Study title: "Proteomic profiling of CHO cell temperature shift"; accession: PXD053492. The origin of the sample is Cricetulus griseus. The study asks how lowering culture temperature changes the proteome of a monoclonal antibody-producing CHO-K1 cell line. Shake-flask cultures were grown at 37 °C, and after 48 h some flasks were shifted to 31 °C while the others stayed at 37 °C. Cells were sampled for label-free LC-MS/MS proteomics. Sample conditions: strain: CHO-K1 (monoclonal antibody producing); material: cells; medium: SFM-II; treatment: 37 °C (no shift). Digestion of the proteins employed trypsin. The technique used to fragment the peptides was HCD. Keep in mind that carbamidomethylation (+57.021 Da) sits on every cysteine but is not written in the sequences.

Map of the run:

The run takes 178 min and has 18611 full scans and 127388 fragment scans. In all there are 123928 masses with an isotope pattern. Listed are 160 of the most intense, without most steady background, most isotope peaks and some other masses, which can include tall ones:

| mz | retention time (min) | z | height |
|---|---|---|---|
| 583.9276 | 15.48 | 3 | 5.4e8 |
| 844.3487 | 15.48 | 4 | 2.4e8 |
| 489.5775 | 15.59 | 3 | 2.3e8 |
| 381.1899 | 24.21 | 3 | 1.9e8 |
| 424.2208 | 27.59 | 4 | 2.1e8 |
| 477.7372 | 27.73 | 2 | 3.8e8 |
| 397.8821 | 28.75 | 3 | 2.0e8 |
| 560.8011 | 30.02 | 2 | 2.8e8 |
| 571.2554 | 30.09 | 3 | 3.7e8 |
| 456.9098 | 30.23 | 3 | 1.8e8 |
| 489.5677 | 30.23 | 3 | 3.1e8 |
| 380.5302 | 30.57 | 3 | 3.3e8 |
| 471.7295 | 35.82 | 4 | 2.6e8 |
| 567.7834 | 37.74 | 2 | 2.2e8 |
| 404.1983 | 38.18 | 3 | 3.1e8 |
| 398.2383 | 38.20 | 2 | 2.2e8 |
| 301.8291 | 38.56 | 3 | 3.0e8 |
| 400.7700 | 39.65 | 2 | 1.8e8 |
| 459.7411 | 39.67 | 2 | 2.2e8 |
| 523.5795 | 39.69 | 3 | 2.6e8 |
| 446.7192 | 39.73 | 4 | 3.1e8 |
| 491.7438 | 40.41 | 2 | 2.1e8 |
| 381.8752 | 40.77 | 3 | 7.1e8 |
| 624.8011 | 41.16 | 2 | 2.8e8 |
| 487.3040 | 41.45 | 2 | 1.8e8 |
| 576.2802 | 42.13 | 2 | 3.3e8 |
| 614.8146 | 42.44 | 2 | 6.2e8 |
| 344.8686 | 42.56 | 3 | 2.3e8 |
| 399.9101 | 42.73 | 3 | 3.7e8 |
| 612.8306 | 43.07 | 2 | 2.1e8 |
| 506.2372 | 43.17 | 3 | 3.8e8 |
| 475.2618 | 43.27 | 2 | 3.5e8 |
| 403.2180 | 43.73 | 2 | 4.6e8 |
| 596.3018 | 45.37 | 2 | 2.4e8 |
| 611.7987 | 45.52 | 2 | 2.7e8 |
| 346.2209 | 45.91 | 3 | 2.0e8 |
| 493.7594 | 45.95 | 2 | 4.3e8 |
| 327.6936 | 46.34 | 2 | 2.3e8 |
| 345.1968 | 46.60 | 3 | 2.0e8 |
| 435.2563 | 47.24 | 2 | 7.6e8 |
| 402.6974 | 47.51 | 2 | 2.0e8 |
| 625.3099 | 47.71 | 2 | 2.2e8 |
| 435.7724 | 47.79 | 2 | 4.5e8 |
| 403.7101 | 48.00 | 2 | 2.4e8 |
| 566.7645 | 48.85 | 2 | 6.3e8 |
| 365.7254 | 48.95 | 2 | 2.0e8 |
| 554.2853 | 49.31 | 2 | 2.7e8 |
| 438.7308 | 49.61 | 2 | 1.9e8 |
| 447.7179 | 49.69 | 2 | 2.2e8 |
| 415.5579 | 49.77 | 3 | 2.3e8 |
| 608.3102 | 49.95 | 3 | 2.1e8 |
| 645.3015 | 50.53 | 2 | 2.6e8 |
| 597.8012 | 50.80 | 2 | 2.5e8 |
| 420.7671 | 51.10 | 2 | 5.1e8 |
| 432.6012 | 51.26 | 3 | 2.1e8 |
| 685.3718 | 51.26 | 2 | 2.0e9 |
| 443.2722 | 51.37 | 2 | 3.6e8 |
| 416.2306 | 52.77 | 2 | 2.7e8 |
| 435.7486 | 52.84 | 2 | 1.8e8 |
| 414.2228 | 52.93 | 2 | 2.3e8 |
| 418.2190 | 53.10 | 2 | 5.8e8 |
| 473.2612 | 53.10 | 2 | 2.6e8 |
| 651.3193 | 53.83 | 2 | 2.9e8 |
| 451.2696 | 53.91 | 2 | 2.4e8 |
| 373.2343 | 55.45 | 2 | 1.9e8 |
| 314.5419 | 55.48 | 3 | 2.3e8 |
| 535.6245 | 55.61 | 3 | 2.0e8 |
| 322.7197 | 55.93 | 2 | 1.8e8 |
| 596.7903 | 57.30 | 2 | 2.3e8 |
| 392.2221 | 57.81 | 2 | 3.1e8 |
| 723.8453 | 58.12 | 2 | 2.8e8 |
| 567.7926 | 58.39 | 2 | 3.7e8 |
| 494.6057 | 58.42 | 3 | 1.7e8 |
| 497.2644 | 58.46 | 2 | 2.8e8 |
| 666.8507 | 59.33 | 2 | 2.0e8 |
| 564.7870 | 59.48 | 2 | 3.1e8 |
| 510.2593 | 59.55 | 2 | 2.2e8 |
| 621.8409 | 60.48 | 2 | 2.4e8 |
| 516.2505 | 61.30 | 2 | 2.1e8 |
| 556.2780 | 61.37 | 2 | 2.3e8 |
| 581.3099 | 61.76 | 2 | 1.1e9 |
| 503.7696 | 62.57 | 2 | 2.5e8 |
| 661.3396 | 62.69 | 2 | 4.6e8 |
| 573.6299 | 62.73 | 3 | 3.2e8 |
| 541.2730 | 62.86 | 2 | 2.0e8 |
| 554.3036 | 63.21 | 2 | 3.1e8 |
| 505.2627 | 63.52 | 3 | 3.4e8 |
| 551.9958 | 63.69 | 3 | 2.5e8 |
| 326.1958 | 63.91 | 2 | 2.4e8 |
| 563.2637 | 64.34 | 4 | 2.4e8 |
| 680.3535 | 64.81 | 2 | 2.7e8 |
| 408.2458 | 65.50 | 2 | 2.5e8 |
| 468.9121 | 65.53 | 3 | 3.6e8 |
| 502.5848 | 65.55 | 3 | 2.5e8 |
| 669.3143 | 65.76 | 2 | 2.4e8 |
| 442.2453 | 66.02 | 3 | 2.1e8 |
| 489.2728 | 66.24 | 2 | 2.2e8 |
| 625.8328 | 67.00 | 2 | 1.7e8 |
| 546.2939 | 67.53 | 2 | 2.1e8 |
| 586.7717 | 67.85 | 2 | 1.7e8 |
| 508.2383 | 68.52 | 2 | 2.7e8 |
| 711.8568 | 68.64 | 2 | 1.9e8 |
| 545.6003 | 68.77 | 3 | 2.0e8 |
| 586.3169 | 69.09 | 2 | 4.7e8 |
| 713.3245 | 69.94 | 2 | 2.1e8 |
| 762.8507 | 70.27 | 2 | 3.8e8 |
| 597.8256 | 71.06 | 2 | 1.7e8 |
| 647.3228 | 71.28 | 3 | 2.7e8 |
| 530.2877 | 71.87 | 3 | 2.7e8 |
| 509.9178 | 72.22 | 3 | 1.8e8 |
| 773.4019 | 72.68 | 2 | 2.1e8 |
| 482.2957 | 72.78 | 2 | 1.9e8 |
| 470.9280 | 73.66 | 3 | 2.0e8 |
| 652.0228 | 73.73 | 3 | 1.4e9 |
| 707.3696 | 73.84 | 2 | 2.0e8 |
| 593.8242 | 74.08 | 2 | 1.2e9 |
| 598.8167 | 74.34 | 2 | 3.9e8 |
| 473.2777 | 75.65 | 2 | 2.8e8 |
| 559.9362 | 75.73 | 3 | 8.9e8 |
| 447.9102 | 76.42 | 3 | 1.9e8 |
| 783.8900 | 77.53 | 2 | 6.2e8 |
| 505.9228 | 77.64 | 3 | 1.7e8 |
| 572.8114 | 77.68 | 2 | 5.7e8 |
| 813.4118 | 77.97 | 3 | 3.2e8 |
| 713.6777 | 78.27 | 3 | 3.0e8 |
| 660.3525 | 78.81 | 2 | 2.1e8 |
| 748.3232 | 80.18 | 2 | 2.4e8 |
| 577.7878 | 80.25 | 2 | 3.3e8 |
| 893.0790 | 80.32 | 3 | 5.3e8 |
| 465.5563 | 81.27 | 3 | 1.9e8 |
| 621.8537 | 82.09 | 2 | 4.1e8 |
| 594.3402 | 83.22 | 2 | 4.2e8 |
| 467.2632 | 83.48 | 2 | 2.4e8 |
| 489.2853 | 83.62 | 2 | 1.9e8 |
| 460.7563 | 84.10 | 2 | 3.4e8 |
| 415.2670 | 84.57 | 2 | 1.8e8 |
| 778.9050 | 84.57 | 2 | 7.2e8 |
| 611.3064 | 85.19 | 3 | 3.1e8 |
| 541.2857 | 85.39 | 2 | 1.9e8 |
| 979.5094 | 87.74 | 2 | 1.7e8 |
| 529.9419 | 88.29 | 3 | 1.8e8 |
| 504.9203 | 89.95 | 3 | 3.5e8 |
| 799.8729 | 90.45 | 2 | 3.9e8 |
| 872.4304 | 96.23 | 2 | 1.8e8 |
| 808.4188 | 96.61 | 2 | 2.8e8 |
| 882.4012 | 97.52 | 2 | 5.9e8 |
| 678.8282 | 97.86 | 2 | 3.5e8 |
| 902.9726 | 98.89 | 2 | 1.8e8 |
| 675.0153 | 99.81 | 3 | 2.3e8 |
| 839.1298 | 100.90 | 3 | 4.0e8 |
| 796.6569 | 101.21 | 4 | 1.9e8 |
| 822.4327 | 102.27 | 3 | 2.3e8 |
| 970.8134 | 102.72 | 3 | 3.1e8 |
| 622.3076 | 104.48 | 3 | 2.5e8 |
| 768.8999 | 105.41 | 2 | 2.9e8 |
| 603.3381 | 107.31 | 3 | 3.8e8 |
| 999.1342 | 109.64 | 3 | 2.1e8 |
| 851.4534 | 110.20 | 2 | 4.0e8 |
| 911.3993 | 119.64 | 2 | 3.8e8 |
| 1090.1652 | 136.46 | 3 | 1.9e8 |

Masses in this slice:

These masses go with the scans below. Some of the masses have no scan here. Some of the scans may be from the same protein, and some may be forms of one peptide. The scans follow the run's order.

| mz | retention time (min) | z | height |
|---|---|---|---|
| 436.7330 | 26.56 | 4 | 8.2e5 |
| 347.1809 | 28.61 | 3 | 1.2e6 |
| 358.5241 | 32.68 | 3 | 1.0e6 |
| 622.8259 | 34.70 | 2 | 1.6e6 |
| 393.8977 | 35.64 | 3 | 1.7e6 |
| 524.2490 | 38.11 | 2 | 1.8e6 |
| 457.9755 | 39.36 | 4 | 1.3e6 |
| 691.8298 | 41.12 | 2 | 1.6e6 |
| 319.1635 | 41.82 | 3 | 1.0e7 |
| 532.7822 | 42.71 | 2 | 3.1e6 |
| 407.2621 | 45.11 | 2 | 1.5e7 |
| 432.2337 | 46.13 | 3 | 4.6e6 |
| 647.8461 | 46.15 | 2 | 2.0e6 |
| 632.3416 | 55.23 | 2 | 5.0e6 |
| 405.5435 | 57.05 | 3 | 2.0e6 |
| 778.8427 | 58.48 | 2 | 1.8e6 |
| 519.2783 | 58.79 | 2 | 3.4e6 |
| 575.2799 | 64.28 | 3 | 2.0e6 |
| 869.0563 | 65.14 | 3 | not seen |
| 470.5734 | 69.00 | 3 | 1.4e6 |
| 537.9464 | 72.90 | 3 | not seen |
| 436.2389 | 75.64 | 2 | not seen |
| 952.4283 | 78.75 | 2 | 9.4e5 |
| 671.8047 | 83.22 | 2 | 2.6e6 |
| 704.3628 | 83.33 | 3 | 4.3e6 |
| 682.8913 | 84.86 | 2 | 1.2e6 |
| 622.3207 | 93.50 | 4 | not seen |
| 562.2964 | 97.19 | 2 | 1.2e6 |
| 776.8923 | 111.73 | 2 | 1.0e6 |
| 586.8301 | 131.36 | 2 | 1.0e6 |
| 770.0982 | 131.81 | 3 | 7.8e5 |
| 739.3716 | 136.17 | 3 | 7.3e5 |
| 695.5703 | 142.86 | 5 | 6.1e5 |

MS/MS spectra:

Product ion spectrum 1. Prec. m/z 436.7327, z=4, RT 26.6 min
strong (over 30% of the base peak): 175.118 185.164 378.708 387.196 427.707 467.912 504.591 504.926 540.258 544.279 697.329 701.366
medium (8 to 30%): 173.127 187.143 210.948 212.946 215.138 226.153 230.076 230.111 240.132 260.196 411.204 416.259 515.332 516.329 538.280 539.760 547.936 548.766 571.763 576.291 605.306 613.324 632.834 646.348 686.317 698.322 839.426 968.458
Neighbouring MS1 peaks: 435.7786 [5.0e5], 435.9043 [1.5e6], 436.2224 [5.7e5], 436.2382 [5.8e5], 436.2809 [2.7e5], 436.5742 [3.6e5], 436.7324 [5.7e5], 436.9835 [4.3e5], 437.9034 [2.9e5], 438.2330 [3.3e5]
Putative IDs: {"LTQHIRPEDHEQLK": "probable, 90%"}
Matched peaks: a2 at 187.143 | b2 at 215.138 | y2 at 260.196 | y11 3+ at 467.912 | y13 3+ at 544.279 | y9 2+ at 576.291 | b10-H2O 2+ at 605.306 | y10 2+ at 632.834 | y11 2+ at 701.366

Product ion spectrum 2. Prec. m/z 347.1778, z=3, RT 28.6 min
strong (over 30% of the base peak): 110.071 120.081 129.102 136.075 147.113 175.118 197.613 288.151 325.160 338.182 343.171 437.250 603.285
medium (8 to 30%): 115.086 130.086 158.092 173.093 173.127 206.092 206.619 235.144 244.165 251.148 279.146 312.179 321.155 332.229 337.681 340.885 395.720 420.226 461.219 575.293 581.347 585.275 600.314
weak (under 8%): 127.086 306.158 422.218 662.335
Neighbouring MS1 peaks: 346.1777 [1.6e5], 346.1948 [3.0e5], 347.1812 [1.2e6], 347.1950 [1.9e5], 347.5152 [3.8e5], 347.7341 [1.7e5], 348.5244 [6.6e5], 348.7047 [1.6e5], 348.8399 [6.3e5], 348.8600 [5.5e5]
Putative IDs: {"ERGPYVYR": "probable, 90%"}
Matched peaks: imm Y at 136.075 | y1-NH3 at 158.092 | y1 at 175.118 | y2-NH3 at 321.155 | b3-H2O at 325.160 | y2 at 338.182 | b3 at 343.171 | y3-NH3 at 420.226 | b4-H2O at 422.218 | y3 at 437.250 | a5 at 575.293 | b5-H2O at 585.275 | y4 at 600.314 | b5 at 603.285

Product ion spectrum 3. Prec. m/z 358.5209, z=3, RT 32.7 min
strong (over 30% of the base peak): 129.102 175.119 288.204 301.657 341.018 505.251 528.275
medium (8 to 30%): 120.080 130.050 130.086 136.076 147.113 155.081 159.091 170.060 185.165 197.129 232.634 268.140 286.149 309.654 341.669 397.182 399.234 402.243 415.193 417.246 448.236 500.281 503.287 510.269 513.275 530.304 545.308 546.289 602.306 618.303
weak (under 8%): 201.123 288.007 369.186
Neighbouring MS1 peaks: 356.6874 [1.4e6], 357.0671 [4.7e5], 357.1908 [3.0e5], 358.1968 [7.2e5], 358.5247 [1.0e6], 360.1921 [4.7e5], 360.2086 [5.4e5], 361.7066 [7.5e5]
Putative IDs: {"ERELEEIR": "probable, 85%"}
Matched peaks: y1 at 175.119 | b2-H2O at 268.140 | b2 at 286.149 | y2 at 288.204 | b3-H2O at 397.182 | y3-H2O at 399.234 | b3 at 415.193 | y3 at 417.246 | a4 at 500.281 | b4-H2O at 510.269 | b4 at 528.275 | y4 at 546.289

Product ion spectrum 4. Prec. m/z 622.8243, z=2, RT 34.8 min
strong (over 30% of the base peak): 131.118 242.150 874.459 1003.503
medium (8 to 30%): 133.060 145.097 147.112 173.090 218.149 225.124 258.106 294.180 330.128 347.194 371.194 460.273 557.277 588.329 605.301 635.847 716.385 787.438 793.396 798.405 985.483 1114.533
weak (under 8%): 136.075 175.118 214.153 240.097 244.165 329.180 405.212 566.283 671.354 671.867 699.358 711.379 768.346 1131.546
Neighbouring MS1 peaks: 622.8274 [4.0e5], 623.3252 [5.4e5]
Putative IDs: {"IQESAQQIEAK": "secure, 99%"}
Matched peaks: y1 at 147.112 | a2 at 214.153 | y2 at 218.149 | b2-NH3 at 225.124 | QE-H2O internal at 240.097 | b2 at 242.150 | QE internal at 258.106 | y3-H2O at 329.180 | y3 at 347.194 | b3 at 371.194 | y4 at 460.273 | y10-H2O 2+ at 557.277 | y10 2+ at 566.283 | y5 at 588.329 | y6-NH3 at 699.358 | y6 at 716.385 | b7-NH3 at 768.346 | y7 at 787.438 | y8 at 874.459 | y9-H2O at 985.483 | y9 at 1003.503 | y10-NH3 at 1114.533 | y10 at 1131.546

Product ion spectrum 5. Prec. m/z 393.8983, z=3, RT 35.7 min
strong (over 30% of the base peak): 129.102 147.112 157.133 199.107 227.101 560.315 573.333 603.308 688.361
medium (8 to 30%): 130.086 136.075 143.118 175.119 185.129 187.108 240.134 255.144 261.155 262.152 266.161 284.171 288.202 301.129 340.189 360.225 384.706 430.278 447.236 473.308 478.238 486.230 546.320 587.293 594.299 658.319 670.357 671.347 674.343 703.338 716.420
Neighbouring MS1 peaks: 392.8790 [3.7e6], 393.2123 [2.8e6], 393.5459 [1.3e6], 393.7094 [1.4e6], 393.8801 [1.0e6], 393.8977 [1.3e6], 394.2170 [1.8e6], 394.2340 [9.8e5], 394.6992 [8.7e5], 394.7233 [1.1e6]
Putative IDs: {"TQHAVGIIVNK": "probable, 90%"}
Matched peaks: y1-H2O at 129.102 | y1-NH3 at 130.086 | y1 at 147.112 | y2 at 261.155 | y3 at 360.225 | y4 at 473.308 | b6 at 594.299

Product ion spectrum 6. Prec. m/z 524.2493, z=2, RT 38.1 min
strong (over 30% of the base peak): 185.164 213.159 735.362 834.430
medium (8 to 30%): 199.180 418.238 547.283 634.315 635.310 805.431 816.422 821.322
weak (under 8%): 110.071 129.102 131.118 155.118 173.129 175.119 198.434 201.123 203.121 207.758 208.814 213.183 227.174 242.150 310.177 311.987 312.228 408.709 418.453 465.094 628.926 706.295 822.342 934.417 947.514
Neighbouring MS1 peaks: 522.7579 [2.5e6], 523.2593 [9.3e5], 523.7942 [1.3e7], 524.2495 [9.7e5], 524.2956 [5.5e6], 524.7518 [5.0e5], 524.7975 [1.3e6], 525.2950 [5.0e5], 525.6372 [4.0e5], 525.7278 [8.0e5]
Putative IDs: not identified

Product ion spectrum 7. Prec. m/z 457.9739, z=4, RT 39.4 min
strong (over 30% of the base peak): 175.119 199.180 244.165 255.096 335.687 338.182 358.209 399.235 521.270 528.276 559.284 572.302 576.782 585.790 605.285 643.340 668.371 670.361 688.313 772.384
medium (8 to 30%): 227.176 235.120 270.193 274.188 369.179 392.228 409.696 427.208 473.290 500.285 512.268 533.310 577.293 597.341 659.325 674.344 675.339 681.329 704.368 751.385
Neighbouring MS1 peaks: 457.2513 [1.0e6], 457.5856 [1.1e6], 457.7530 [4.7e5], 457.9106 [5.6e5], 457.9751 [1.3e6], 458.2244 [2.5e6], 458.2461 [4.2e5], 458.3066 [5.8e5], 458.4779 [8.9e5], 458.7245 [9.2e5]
Putative IDs: {"RIEEMEEELHKTER": "secure, 99%"}
Matched peaks: y1 at 175.119 | b2 at 270.193 | y5 2+ at 335.687 | y6 2+ at 392.228 | b3 at 399.235 | a4 at 500.285 | y8-H2O 2+ at 512.268 | y8 2+ at 521.270 | b4 at 528.276 | y4 at 533.310 | y9-H2O 2+ at 576.782 | y9 2+ at 585.790 | b5 at 659.325 | y5 at 670.361

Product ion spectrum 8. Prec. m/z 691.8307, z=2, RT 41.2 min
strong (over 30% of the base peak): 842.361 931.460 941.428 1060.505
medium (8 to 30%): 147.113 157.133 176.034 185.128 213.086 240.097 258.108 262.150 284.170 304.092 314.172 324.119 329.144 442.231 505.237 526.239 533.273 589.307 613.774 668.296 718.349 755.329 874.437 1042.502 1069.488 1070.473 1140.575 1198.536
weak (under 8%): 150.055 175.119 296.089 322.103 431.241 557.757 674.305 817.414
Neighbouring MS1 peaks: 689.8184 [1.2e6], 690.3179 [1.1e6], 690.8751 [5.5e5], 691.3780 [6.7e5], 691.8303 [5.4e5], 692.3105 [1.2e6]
Putative IDs: {"LAEQVSSYNESR": "secure, 99%"}
Matched peaks: a2 at 157.133 | y1 at 175.119 | b2 at 185.128 | EQ-H2O internal at 240.097 | EQ internal at 258.108 | y2 at 262.150 | b3 at 314.172 | AEQ internal at 329.144 | b4 at 442.231 | y4 at 505.237 | y9-H2O 2+ at 526.239 | y5 at 668.296 | y6 at 755.329 | y7 at 842.361 | y8 at 941.428 | y9 at 1069.488 | y10 at 1198.536

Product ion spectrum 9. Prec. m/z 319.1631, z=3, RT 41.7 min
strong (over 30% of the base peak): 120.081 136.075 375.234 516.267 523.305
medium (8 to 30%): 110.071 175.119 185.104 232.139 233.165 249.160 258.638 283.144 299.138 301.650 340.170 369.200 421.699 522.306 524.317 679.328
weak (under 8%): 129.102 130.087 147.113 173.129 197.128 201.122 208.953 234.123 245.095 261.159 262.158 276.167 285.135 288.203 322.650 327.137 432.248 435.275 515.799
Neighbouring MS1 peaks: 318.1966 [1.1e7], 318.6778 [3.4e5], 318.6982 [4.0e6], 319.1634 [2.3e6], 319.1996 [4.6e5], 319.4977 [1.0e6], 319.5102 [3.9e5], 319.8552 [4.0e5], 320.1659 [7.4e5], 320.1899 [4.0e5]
Putative IDs: {"LYYFHGR": "secure, 99%"}
Matched peaks: imm H at 110.071 | imm F at 120.081 | imm Y at 136.075 | y1 at 175.119 | y3 2+ at 185.104 | y2 at 232.139 | a2 at 249.160 | y4 2+ at 258.638 | FH internal at 285.135 | y5 2+ at 340.170 | y3 at 369.200 | y6 2+ at 421.699 | y4 at 516.267 | y5 at 679.328

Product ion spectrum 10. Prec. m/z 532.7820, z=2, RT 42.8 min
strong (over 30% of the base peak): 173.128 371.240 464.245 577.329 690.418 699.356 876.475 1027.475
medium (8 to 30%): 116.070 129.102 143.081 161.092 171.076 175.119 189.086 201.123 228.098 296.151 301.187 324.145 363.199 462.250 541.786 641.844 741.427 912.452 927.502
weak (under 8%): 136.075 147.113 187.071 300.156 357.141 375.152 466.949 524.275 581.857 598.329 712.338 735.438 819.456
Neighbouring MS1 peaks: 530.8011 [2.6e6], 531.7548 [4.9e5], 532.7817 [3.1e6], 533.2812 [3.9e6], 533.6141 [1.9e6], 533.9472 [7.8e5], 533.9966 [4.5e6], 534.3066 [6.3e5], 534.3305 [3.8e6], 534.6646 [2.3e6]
Putative IDs: {"STGELLTTSR": "secure, 99%"}
Matched peaks: a2 at 161.092 | b2-H2O at 171.076 | y1 at 175.119 | b2 at 189.086 | b3-H2O at 228.098 | GEL internal at 300.156 | b4-H2O at 357.141 | y3 at 363.199 | b4 at 375.152 | y4 at 464.245 | y5 at 577.329 | y6 at 690.418 | y7 at 819.456 | y8 at 876.475

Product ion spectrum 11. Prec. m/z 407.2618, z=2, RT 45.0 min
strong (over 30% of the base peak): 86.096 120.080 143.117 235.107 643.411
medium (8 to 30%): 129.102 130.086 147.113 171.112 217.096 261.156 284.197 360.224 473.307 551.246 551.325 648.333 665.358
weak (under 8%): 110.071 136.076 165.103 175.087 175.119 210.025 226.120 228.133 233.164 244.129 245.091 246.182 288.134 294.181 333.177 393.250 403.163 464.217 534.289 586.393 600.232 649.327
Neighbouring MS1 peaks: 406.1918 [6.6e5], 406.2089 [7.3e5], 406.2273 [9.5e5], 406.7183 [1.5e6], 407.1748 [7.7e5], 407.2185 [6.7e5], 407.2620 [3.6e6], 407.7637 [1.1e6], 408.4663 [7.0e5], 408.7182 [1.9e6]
Compared with scan 5, the neutral mass is about 366.16 Da lighter. Recurring here: that scan's y1, y2, y3 and y4. Moved by the same mass: that scan's b6 to 228.133 (b3 here).
Putative IDs: {"AVGIIVNK": "secure, 99%"}
Matched peaks: imm L/I at 86.096 | y1-H2O at 129.102 | y1-NH3 at 130.086 | a2 at 143.117 | y1 at 147.113 | b2 at 171.112 | b3 at 228.133 | y2-NH3 at 244.129 | y2 at 261.156 | GII internal at 284.197 | y3 at 360.224 | y4 at 473.307 | y5 at 586.393 | y6 at 643.411

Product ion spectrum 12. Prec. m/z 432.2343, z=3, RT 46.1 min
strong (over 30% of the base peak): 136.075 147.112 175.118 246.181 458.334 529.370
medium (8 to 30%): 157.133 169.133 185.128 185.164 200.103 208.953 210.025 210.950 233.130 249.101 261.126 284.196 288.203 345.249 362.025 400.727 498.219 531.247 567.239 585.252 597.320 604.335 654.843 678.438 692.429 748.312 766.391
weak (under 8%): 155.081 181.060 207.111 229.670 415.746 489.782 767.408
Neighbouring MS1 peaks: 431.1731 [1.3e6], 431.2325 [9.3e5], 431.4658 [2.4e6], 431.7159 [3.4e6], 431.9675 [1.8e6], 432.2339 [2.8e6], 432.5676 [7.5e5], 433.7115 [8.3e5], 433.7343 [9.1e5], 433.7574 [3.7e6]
Putative IDs: {"EKEESYALVVK": "secure, 99%"}
Matched peaks: imm Y at 136.075 | y1 at 147.112 | AL-CO internal at 157.133 | AL internal at 185.128 | y4 2+ at 229.670 | y2 at 246.181 | ALV internal at 284.196 | y3 at 345.249 | y4 at 458.334 | b4-H2O at 498.219 | y5 at 529.370 | b5-H2O at 585.252 | y6 at 692.429 | b6-H2O at 748.312

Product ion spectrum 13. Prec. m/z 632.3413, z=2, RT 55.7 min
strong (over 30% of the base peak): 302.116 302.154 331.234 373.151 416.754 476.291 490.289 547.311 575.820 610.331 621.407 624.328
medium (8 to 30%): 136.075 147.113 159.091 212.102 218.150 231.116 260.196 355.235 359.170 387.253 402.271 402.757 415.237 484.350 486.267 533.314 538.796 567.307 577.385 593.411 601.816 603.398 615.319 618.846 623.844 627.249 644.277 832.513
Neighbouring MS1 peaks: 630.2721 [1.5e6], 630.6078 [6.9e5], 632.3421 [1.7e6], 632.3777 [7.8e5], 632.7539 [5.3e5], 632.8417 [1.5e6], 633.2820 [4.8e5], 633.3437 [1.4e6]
Putative IDs: no confident match

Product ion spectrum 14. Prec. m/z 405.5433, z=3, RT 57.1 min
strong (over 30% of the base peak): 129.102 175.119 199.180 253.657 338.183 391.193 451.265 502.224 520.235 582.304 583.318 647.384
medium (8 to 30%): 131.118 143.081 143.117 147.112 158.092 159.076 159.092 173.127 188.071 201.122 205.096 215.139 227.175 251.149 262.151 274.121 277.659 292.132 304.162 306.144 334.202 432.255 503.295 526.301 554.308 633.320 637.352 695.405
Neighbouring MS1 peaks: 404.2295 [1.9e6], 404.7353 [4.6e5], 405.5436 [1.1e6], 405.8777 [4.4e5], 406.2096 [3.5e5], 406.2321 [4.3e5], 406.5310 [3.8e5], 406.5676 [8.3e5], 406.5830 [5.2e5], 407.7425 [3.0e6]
Putative IDs: {"SLHLMLESER": "secure, 99%"}
Matched peaks: y1-NH3 at 158.092 | a2 at 173.127 | y1 at 175.119 | b2 at 201.122 | LH internal at 251.149 | y2 at 304.162 | b3 at 338.183 | y3 at 391.193 | b4 at 451.265 | y4-H2O at 502.224 | y4 at 520.235 | a5 at 554.308 | b5 at 582.304 | y5 at 633.320

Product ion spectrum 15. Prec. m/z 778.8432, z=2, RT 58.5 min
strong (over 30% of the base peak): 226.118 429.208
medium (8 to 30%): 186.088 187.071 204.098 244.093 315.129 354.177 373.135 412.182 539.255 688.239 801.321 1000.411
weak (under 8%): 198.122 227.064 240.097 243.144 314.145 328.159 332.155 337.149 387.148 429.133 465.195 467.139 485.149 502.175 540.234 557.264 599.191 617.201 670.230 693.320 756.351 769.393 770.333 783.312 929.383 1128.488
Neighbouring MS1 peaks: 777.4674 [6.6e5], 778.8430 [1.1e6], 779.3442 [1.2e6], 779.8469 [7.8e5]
Putative IDs: {"DQEEDALQAQPQQG": "secure, 99%"}
Matched peaks: y2-H2O at 186.088 | y2-NH3 at 187.071 | QP-CO internal at 198.122 | y2 at 204.098 | QP internal at 226.118 | b2-NH3 at 227.064 | b2 at 244.093 | y3-H2O at 314.145 | y3-NH3 at 315.129 | QAQ internal at 328.159 | y3 at 332.155 | QPQ internal at 354.177 | b3 at 373.135 | QEE internal at 387.148 | y4-NH3 at 412.182 | y4 at 429.208 | b4-NH3 at 485.149 | b4 at 502.175 | y5-NH3 at 540.234 | y5 at 557.264 | b5-H2O at 599.191 | b5 at 617.201 | b6-H2O at 670.230 | b6 at 688.239 | y7 at 756.351 | parent-NH3 2+ at 770.333 | b7-H2O at 783.312 | b7 at 801.321 | b8 at 929.383 | b9 at 1000.411 | b10 at 1128.488

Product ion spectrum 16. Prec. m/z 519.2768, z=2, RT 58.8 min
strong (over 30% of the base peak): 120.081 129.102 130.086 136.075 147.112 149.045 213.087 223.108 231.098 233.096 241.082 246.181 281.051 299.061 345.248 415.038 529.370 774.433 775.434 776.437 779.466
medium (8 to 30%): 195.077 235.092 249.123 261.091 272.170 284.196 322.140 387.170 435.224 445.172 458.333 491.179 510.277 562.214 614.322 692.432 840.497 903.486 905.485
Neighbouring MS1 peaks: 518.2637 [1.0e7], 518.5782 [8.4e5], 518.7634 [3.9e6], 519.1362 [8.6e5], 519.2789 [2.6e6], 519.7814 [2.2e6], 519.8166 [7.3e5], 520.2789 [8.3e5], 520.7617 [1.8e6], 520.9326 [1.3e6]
Relative to scan 12, this peptide measures about 257.14 Da lighter. Shared peaks include that scan's y1, y2, y3, y4, y5 and y6.
Putative IDs: {"EESYALVVK": "secure, 99%"}
Matched peaks: y1-H2O at 129.102 | y1-NH3 at 130.086 | imm Y at 136.075 | y1 at 147.112 | a2 at 231.098 | b2-H2O at 241.082 | y2 at 246.181 | ALV internal at 284.196 | SYA internal at 322.140 | y3 at 345.248 | SYAL internal at 435.224 | y4 at 458.333 | b4-H2O at 491.179 | parent-H2O 2+ at 510.277 | y5 at 529.370 | b5-H2O at 562.214 | y6 at 692.432 | y7 at 779.466

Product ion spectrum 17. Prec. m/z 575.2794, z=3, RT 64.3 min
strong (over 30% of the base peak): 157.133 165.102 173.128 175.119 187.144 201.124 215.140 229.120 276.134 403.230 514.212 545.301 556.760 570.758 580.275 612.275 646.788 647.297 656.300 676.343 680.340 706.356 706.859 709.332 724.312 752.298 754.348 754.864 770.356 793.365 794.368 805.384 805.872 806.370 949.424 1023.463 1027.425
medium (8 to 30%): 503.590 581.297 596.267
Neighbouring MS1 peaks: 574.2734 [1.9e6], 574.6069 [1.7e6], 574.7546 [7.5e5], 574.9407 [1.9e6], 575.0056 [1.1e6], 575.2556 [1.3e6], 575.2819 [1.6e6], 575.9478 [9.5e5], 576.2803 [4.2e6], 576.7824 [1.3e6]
Putative IDs: {"LADICKEDVFEQTR": "probable, 90%"}
Matched peaks: a2 at 157.133 | y1 at 175.119 | y10-H2O 2+ at 647.297 | y10 2+ at 656.300 | y5 at 680.340 | y12 2+ at 770.356 | y13 2+ at 805.872 | y13 2+ M+1 at 806.370 | y8 at 1023.463

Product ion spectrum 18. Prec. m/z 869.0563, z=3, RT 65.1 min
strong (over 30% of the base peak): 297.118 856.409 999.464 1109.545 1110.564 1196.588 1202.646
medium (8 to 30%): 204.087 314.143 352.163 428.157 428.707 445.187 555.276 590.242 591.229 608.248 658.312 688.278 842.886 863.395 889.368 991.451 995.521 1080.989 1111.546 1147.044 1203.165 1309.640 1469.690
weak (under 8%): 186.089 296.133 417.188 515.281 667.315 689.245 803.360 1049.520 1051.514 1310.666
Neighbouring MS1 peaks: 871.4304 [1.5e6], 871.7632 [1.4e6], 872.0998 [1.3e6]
Putative IDs: {"QGQMYPTDSQCISPGVPTHMQSR": "probable, 90%"}
Matched peaks: b2 at 186.089 | b3-H2O at 296.133 | b3-NH3 at 297.118 | b3 at 314.143 | a4 at 417.188 | b4-NH3 at 428.157 | y7 2+ at 428.707 | b4 at 445.187 | y10 2+ at 555.276 | b5-H2O at 590.242 | b5-NH3 at 591.229 | b5 at 608.248 | y5 at 658.312 | b6-NH3 at 688.278 | y15 2+ at 842.886 | y7 at 856.409 | parent-NH3 3+ at 863.395 | y18 2+ at 999.464 | y19 2+ at 1080.989 | y10 at 1109.545 | y11 at 1196.588 | y13 at 1469.690

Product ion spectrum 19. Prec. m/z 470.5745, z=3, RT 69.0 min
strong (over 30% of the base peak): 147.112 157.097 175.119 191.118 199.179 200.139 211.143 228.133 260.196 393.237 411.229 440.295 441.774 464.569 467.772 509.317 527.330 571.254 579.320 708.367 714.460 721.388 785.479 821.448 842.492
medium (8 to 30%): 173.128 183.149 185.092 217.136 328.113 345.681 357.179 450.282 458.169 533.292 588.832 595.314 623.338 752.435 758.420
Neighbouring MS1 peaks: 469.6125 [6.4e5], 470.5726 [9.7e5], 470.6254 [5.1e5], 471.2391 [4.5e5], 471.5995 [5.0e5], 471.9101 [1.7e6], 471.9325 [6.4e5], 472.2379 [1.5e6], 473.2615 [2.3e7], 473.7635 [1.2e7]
Putative IDs: {"QSEMLLEEFKR": "secure, 99%"}
Matched peaks: y1 at 175.119 | b3-NH3 at 328.113 | y5-H2O 2+ at 345.681 | y6 2+ at 411.229 | y3 at 450.282 | b4-H2O at 458.169 | parent-H2O 3+ at 464.569 | y7 2+ at 467.772 | y8 2+ at 533.292 | b5-H2O at 571.254 | y4 at 579.320 | y5 at 708.367 | y6 at 821.448

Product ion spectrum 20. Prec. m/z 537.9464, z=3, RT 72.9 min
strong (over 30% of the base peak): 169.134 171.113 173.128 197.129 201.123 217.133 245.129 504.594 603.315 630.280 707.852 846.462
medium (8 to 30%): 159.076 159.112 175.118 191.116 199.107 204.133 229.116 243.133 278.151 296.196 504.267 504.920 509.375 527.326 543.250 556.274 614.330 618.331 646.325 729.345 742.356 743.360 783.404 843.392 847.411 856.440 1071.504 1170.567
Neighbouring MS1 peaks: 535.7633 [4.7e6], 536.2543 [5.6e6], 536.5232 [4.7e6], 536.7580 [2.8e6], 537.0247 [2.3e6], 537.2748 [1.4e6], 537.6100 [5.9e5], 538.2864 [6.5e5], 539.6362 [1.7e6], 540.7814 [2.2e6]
Putative IDs: {"VPPFVDLNVSSHDGK picked at isotope +1": "probable, 90%"}
Matched peaks: a2 at 169.134 | b2 at 197.129 | y2 at 204.133 | y5 at 543.250 | PPFVD internal at 556.274 | y6 at 630.280 | y13 2+ at 707.852 | y7 at 729.345 | y8 at 843.392 | y10 at 1071.504 | y11 at 1170.567

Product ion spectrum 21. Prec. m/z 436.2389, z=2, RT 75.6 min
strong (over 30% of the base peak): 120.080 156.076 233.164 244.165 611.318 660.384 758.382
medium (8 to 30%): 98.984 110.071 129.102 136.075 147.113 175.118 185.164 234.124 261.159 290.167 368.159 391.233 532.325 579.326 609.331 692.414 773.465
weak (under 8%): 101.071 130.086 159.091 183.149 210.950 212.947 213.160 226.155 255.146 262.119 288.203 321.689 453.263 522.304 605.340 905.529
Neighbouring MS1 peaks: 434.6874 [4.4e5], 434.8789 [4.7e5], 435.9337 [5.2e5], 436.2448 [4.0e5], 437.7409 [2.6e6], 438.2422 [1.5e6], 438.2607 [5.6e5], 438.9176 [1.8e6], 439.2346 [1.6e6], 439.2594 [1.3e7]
Putative IDs: {"IFGYFPK": "secure, 99%"}
Matched peaks: imm F at 120.080 | y1-H2O at 129.102 | y1-NH3 at 130.086 | imm Y at 136.075 | y1 at 147.113 | y2-H2O at 226.155 | a2 at 233.164 | y2 at 244.165 | b2 at 261.159 | FGY internal at 368.159 | y3 at 391.233 | y5 at 611.318 | y6 at 758.382

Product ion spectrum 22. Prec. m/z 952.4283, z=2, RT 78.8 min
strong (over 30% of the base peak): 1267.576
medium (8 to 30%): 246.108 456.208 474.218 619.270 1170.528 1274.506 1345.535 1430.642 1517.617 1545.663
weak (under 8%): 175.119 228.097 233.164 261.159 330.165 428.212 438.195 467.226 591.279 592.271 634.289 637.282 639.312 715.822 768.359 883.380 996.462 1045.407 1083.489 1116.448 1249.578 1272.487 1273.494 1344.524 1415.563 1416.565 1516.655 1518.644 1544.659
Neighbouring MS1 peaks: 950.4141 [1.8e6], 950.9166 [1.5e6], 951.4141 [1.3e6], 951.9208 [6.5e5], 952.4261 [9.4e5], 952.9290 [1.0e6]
Putative IDs: {"SGTLDYPSSLDETAYER": "secure, 99%"}
Matched peaks: y1 at 175.119 | b3-H2O at 228.097 | b3 at 246.108 | TLD internal at 330.165 | b5-H2O at 456.208 | y3 at 467.226 | b5 at 474.218 | b6-H2O at 619.270 | y11 2+ at 634.289 | b6 at 637.282 | y5 at 639.312 | y12 2+ at 715.822 | y6 at 768.359 | y7 at 883.380 | y8 at 996.462 | y9 at 1083.489 | y10 at 1170.528 | y11-H2O at 1249.578 | y11 at 1267.576 | y12 at 1430.642 | y13 at 1545.663

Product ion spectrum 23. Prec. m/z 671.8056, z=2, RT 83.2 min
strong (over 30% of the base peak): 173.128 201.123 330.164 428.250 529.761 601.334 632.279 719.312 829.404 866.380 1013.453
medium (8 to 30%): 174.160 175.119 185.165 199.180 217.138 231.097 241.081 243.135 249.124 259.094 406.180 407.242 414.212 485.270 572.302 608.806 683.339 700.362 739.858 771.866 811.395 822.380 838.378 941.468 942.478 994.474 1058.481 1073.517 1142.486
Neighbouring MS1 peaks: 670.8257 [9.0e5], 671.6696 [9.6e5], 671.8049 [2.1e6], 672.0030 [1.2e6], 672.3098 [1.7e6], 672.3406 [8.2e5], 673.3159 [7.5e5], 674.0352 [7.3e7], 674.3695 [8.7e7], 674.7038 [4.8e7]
Putative IDs: {"SLEFFSPEACR": "secure, 99%"}
Matched peaks: a2 at 173.128 | y1 at 175.119 | b2 at 201.123 | LE internal at 243.135 | b3 at 330.164 | y3 at 406.180 | y5 at 632.279 | y6 at 719.312 | y7 at 866.380 | y8 at 1013.453 | y9 at 1142.486

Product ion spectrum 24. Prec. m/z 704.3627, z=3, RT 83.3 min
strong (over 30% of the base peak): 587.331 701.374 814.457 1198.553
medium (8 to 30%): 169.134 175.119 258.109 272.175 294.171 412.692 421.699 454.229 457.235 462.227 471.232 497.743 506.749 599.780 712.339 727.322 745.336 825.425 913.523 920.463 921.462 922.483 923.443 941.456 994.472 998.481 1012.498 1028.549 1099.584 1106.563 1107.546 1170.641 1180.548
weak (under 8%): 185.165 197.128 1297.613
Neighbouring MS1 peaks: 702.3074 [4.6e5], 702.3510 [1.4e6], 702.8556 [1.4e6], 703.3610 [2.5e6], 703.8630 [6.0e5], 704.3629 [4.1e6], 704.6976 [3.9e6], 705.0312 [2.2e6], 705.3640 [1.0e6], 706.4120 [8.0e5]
Putative IDs: {"EAGTKEEPVAADVINPMALR": "secure, 99%"}
Matched peaks: PV-CO internal at 169.134 | y1 at 175.119 | PV internal at 197.128 | b3 at 258.109 | y5 2+ at 294.171 | b8-H2O 2+ at 412.692 | b8 2+ at 421.699 | PVAAD internal at 454.229 | b9-H2O 2+ at 462.227 | b9 2+ at 471.232 | b10-H2O 2+ at 497.743 | b10 2+ at 506.749 | y5 at 587.331 | b12 2+ at 599.780 | y6 at 701.374 | b7-H2O at 727.322 | b7 at 745.336 | y7 at 814.457 | y8 at 913.523 | b9-H2O at 923.443 | b9 at 941.456 | b10-H2O at 994.472 | b10 at 1012.498 | y9 at 1028.549 | y10 at 1099.584 | y11 at 1170.641 | b12-H2O at 1180.548 | b12 at 1198.553 | b13 at 1297.613

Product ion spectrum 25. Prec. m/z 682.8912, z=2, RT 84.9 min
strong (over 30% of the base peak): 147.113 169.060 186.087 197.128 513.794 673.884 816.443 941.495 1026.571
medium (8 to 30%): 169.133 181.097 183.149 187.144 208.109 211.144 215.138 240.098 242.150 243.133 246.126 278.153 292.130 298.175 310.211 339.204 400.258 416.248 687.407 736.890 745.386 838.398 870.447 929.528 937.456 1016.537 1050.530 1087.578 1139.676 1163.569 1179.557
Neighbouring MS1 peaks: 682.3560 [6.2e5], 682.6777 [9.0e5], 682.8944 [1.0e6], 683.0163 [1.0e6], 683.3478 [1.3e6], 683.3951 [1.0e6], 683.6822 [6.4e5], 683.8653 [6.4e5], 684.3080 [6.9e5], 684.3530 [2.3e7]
Putative IDs: {"QPIPLEQVEALK": "secure, 99%"}
Matched peaks: y1 at 147.113 | PI-CO internal at 183.149 | b2-H2O at 208.109 | PI internal at 211.144 | LE-CO internal at 215.138 | LE internal at 243.133 | b3 at 339.204 | y9 2+ at 513.794 | parent-H2O 2+ at 673.884 | y6 at 687.407 | y7 at 816.443 | y8 at 929.528 | b9-H2O at 1016.537 | y9 at 1026.571 | b10-H2O at 1087.578 | y10 at 1139.676

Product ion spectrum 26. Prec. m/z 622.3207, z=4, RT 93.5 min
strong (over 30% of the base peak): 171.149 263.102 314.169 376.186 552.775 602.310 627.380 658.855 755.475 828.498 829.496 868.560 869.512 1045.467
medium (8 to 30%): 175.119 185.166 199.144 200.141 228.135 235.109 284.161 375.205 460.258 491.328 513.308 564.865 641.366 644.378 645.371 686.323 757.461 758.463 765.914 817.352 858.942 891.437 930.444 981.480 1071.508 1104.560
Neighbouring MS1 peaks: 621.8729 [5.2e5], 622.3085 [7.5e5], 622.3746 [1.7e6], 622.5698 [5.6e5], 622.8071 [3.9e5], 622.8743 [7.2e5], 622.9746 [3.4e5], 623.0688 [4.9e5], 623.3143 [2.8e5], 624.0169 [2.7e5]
Putative IDs: {"DKGVLQEGEDVLVNVNMVDKER": "probable, 90%"}
Matched peaks: y1 at 175.119 | b5 at 513.308 | y9 2+ at 552.775 | y10 2+ at 602.310 | b6 at 641.366 | y11 2+ at 658.855 | y13 2+ at 765.914 | y15 2+ at 858.942 | y7 at 891.437 | b10 at 1071.508 | y9 at 1104.560
Probable second peptide in the scan: LSTIALALGVER, charge 2, m/z 621.87; its peaks: y4 at 460.258 | y6 at 644.378 | y7 at 757.461 | y8 at 828.498

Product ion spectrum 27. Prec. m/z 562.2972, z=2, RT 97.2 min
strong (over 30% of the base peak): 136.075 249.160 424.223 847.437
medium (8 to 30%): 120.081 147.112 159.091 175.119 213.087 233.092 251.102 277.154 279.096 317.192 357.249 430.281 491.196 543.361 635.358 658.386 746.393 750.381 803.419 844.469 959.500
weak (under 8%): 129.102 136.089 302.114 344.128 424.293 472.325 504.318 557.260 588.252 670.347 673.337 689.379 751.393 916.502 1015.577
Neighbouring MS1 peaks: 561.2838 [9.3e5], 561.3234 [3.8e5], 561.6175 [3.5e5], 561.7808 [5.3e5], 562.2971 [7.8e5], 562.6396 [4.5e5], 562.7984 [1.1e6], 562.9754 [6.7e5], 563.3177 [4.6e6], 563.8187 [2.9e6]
Putative IDs: {"YLPDMFPIK": "secure, 99%"}
Matched peaks: imm F at 120.081 | y1-H2O at 129.102 | imm Y at 136.075 | y1 at 147.112 | PD internal at 213.087 | a2 at 249.160 | b2 at 277.154 | PDM internal at 344.128 | y3 at 357.249 | y7 2+ at 424.223 | PDMF internal at 491.196 | y4 at 504.318 | PDMFP internal at 588.252 | y5 at 635.358 | y6 at 750.381 | y7 at 847.437
Probable second peptide in the scan: YDWDLLAAR, charge 2, m/z 561.78; its peaks: y1 at 175.119 | b2 at 279.096 | y3 at 317.192 | y5 at 543.361 | y6 at 658.386 | y7 at 844.469 | y8 at 959.500

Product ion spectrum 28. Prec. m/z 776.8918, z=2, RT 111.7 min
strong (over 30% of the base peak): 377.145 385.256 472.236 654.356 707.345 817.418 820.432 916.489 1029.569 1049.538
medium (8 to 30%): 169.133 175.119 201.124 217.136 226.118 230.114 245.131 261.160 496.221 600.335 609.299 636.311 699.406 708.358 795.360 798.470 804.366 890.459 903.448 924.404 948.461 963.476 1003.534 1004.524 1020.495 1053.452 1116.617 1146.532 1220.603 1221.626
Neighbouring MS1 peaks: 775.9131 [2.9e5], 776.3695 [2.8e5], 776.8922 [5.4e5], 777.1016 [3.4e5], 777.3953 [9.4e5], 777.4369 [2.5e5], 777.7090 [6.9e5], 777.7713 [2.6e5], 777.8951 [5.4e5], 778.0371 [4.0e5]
Putative IDs: {"FGGDFLVYPGDPLR": "secure, 99%"}
Matched peaks: y1 at 175.119 | b4 at 377.145 | y3 at 385.256 | y6 at 654.356 | y7 at 817.418 | y8 at 916.489 | y9 at 1029.569

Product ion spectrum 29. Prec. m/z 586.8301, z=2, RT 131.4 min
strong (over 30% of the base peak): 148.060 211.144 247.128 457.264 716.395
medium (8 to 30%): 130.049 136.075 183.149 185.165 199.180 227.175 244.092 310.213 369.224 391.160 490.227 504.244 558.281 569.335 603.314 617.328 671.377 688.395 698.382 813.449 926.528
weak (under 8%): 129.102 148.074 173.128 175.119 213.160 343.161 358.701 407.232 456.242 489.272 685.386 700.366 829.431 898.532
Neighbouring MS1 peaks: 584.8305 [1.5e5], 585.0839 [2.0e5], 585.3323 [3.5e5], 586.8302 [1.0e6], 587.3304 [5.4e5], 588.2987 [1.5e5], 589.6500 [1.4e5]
Putative IDs: {"LLFDQVPLVE": "secure, 99%"}
Matched peaks: y1-H2O at 130.049 | y1 at 148.060 | PL-CO internal at 183.149 | LV-CO internal at 185.165 | a2 at 199.180 | PL internal at 211.144 | LV internal at 213.160 | b2 at 227.175 | DQ internal at 244.092 | y2 at 247.128 | VPL internal at 310.213 | DQV internal at 343.161 | FDQ internal at 391.160 | y4 at 457.264 | b4 at 489.272 | FDQV internal at 490.227 | LFDQ internal at 504.244 | b5 at 617.328 | b6-H2O at 698.382 | b6 at 716.395 | b7 at 813.449 | a8 at 898.532 | b8 at 926.528

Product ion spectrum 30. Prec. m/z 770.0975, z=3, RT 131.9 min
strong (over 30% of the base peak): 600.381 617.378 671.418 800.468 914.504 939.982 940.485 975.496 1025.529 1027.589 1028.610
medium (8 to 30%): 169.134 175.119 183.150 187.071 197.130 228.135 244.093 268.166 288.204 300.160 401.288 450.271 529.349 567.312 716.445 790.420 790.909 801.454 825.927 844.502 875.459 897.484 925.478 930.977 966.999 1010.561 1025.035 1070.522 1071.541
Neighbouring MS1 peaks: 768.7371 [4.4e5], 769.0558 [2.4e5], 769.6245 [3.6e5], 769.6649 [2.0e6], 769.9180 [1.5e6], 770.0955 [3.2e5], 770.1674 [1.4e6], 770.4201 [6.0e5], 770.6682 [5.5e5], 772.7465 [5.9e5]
Putative IDs: {"WIQGLQETNPILAQVPVVFR": "probable, 90%"}
Matched peaks: y1 at 175.119 | y5 at 617.378 | y6 at 716.445 | y7 at 844.502 | b9 at 1070.522
Probable second peptide in the scan: EGLPVALDKHILGFDTGDAVLNEAAQILR, charge 4, m/z 769.67; its peaks: b2 at 187.071 | y2 at 288.204 | y3 at 401.288 | b6 at 567.312 | y5 at 600.381 | y6 at 671.418 | y8 at 914.504 | y9 at 1027.589

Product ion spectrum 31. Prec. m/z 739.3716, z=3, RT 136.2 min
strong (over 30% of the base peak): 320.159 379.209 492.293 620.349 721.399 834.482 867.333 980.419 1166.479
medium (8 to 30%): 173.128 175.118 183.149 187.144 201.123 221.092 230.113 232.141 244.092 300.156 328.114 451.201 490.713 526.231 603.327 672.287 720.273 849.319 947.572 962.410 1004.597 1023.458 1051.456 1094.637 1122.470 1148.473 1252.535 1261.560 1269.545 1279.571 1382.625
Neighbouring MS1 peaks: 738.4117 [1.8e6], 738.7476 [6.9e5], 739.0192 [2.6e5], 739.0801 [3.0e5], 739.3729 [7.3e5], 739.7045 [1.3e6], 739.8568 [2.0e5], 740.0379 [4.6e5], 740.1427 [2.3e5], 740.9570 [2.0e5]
Putative IDs: {"YGVMPNTETEFLLTQIFGR": "secure, 99%"}
Matched peaks: y1 at 175.118 | b2 at 221.092 | TQ internal at 230.113 | y2 at 232.141 | b3 at 320.159 | y3 at 379.209 | b4 at 451.201 | y4 at 492.293 | y5-NH3 at 603.327 | y5 at 620.349 | PNTETE internal at 672.287 | y6 at 721.399 | y7 at 834.482 | y8 at 947.572 | y9 at 1094.637 | b10 at 1122.470 | b11 at 1269.545 | b12 at 1382.625

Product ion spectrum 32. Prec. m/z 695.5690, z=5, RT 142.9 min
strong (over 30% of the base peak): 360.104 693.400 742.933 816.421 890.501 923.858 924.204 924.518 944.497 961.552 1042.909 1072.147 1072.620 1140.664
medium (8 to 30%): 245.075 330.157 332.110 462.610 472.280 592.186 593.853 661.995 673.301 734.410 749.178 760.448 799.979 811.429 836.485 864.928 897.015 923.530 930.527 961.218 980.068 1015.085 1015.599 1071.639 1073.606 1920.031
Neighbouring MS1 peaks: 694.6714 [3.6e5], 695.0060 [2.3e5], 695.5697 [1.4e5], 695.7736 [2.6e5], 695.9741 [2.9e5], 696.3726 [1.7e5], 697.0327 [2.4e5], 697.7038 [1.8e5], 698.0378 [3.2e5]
Putative IDs: {"MTDDELVYNIHLAVN(+0.98)FLVSLLKKNWQNVR": "favoured, 65%"}
Matched peaks: DE internal at 245.075 | TDD internal at 332.110 | DDE internal at 360.104 | y11 3+ at 462.610 | b5 at 592.186 | y11 2+ at 693.400 | y12 2+ at 742.933 | y6 at 816.421 | y21 3+ at 836.485 | y23 3+ at 923.858 | y15 2+ at 930.527 | y7 at 944.497 | y24 3+ at 961.552 | y16 2+ at 980.068 | y17 2+ at 1015.599 | y26 3+ at 1042.909 | y8 at 1072.620 | y19 2+ at 1140.664

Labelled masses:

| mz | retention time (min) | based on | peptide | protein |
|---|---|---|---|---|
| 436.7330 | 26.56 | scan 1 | LTQHIRPEDHEQLK | Uaca |
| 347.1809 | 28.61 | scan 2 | ERGPYVYR | SCARB1 |
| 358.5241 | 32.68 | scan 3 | ERELEEIR | Sart1 |
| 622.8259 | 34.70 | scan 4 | IQESAQQIEAK | Uaca |
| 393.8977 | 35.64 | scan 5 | TQHAVGIIVNK | Rpl21 |
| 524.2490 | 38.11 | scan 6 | not assigned | - |
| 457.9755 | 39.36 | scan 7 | RIEEMEEELHKTER | Mia3 |
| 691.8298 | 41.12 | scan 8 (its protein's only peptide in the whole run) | LAEQVSSYNESR | Gpalpp1 (rests on one peptide) |
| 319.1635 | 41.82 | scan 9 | LYYFHGR | Glutathione S-transferase (G3I5H1) |
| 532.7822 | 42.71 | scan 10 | STGELLTTSR | Ecsit |
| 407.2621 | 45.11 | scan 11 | AVGIIVNK | Rpl21 |
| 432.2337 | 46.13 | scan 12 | EKEESYALVVK | Glutathione S-transferase (G3I5H1) |
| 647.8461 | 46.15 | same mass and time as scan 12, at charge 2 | EKEESYALVVK | Glutathione S-transferase (G3I5H1) |
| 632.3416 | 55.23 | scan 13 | not assigned | - |
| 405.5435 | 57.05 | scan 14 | SLHLMLESER | Mia3 |
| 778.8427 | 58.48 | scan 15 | DQEEDALQAQPQQG | Ecsit |
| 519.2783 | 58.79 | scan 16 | EESYALVVK | Glutathione S-transferase (G3I5H1) |
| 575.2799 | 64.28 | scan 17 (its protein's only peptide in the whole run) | LADICKEDVFEQTR | Eif2ak4 (rests on one peptide) |
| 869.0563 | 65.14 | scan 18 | QGQMYPTDSQCISPGVPTHMQSR | Uaca |
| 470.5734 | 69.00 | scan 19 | QSEMLLEEFKR | Uaca |
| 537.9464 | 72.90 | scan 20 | VPPFVDLNVSSHDGK picked at isotope +1 | Ddx18 |
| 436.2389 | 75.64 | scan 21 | IFGYFPK | Mia3 |
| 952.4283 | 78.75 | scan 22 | SGTLDYPSSLDETAYER | Fxn |
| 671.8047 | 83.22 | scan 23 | SLEFFSPEACR | SCARB1 |
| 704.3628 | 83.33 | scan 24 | EAGTKEEPVAADVINPMALR | Sart1 |
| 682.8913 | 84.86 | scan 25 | QPIPLEQVEALK | Uaca |
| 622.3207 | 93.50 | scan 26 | DKGVLQEGEDVLVNVNMVDKER | Sart1 |
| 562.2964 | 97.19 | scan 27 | YLPDMFPIK | SCARB1 |
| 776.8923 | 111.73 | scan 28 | FGGDFLVYPGDPLR | Tsen34 |
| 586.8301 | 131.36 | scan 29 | LLFDQVPLVE | Glutathione S-transferase (G3I5H1) |
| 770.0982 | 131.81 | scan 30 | WIQGLQETNPILAQVPVVFR | Ecsit |
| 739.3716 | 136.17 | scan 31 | YGVMPNTETEFLLTQIFGR | Ecsit |
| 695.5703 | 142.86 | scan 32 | MTDDELVYNIHLAVN(+0.98)FLVSLLKKNWQNVR (uncertain) | Rpl10a, if the peptide is right |

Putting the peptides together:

- Scans 1, 4, 18, 19 and 25: 5 peptides of Uveal autoantigen with coiled-coil domains and ankyrin repeats (Uaca, A0A8C2L8F7). These scans cover residues 402-424, 573-583, 682-695, 1114-1125 and 1304-1314 of its 1413 residues.
- Scans 2, 23 and 27: 3 peptides of Scavenger receptor class B member 1 (SCARB1, Q60417). These scans cover residues 88-95, 194-202 and 271-281 of its 509 residues.
- Scans 3, 24 and 26: 3 peptides of Squamous cell carcinoma antigen recognized by T cells 1 (Sart1, A0A8C2MUT3). These scans cover residues 143-162, 278-299 and 362-369 of its 807 residues.
- Scans 5 and 11: 2 peptides of Large ribosomal subunit protein eL21 (Rpl21, A0A8C2QEI2). These scans cover residues 68-78 of its 160 residues.
- Scans 7, 14 and 21: 3 peptides of Transport and Golgi organization protein 1 homolog (Mia3, A0A9J7JJW1). These scans cover residues 93-99, 1313-1322 and 1600-1613 of its 1957 residues.
- Scans 9, 12, 16 and 29: 4 peptides of Glutathione S-transferase (LOC100753254, G3I5H1). These scans cover residues 7-13, 50-59 and 116-126 of its 222 residues.
- Scans 10, 15, 30 and 31: 4 peptides of Evolutionarily conserved signaling intermediate in Toll pathway, mitochondrial (Ecsit, G3H694). These scans cover residues 171-189, 372-391, 395-404 and 417-430 of its 430 residues.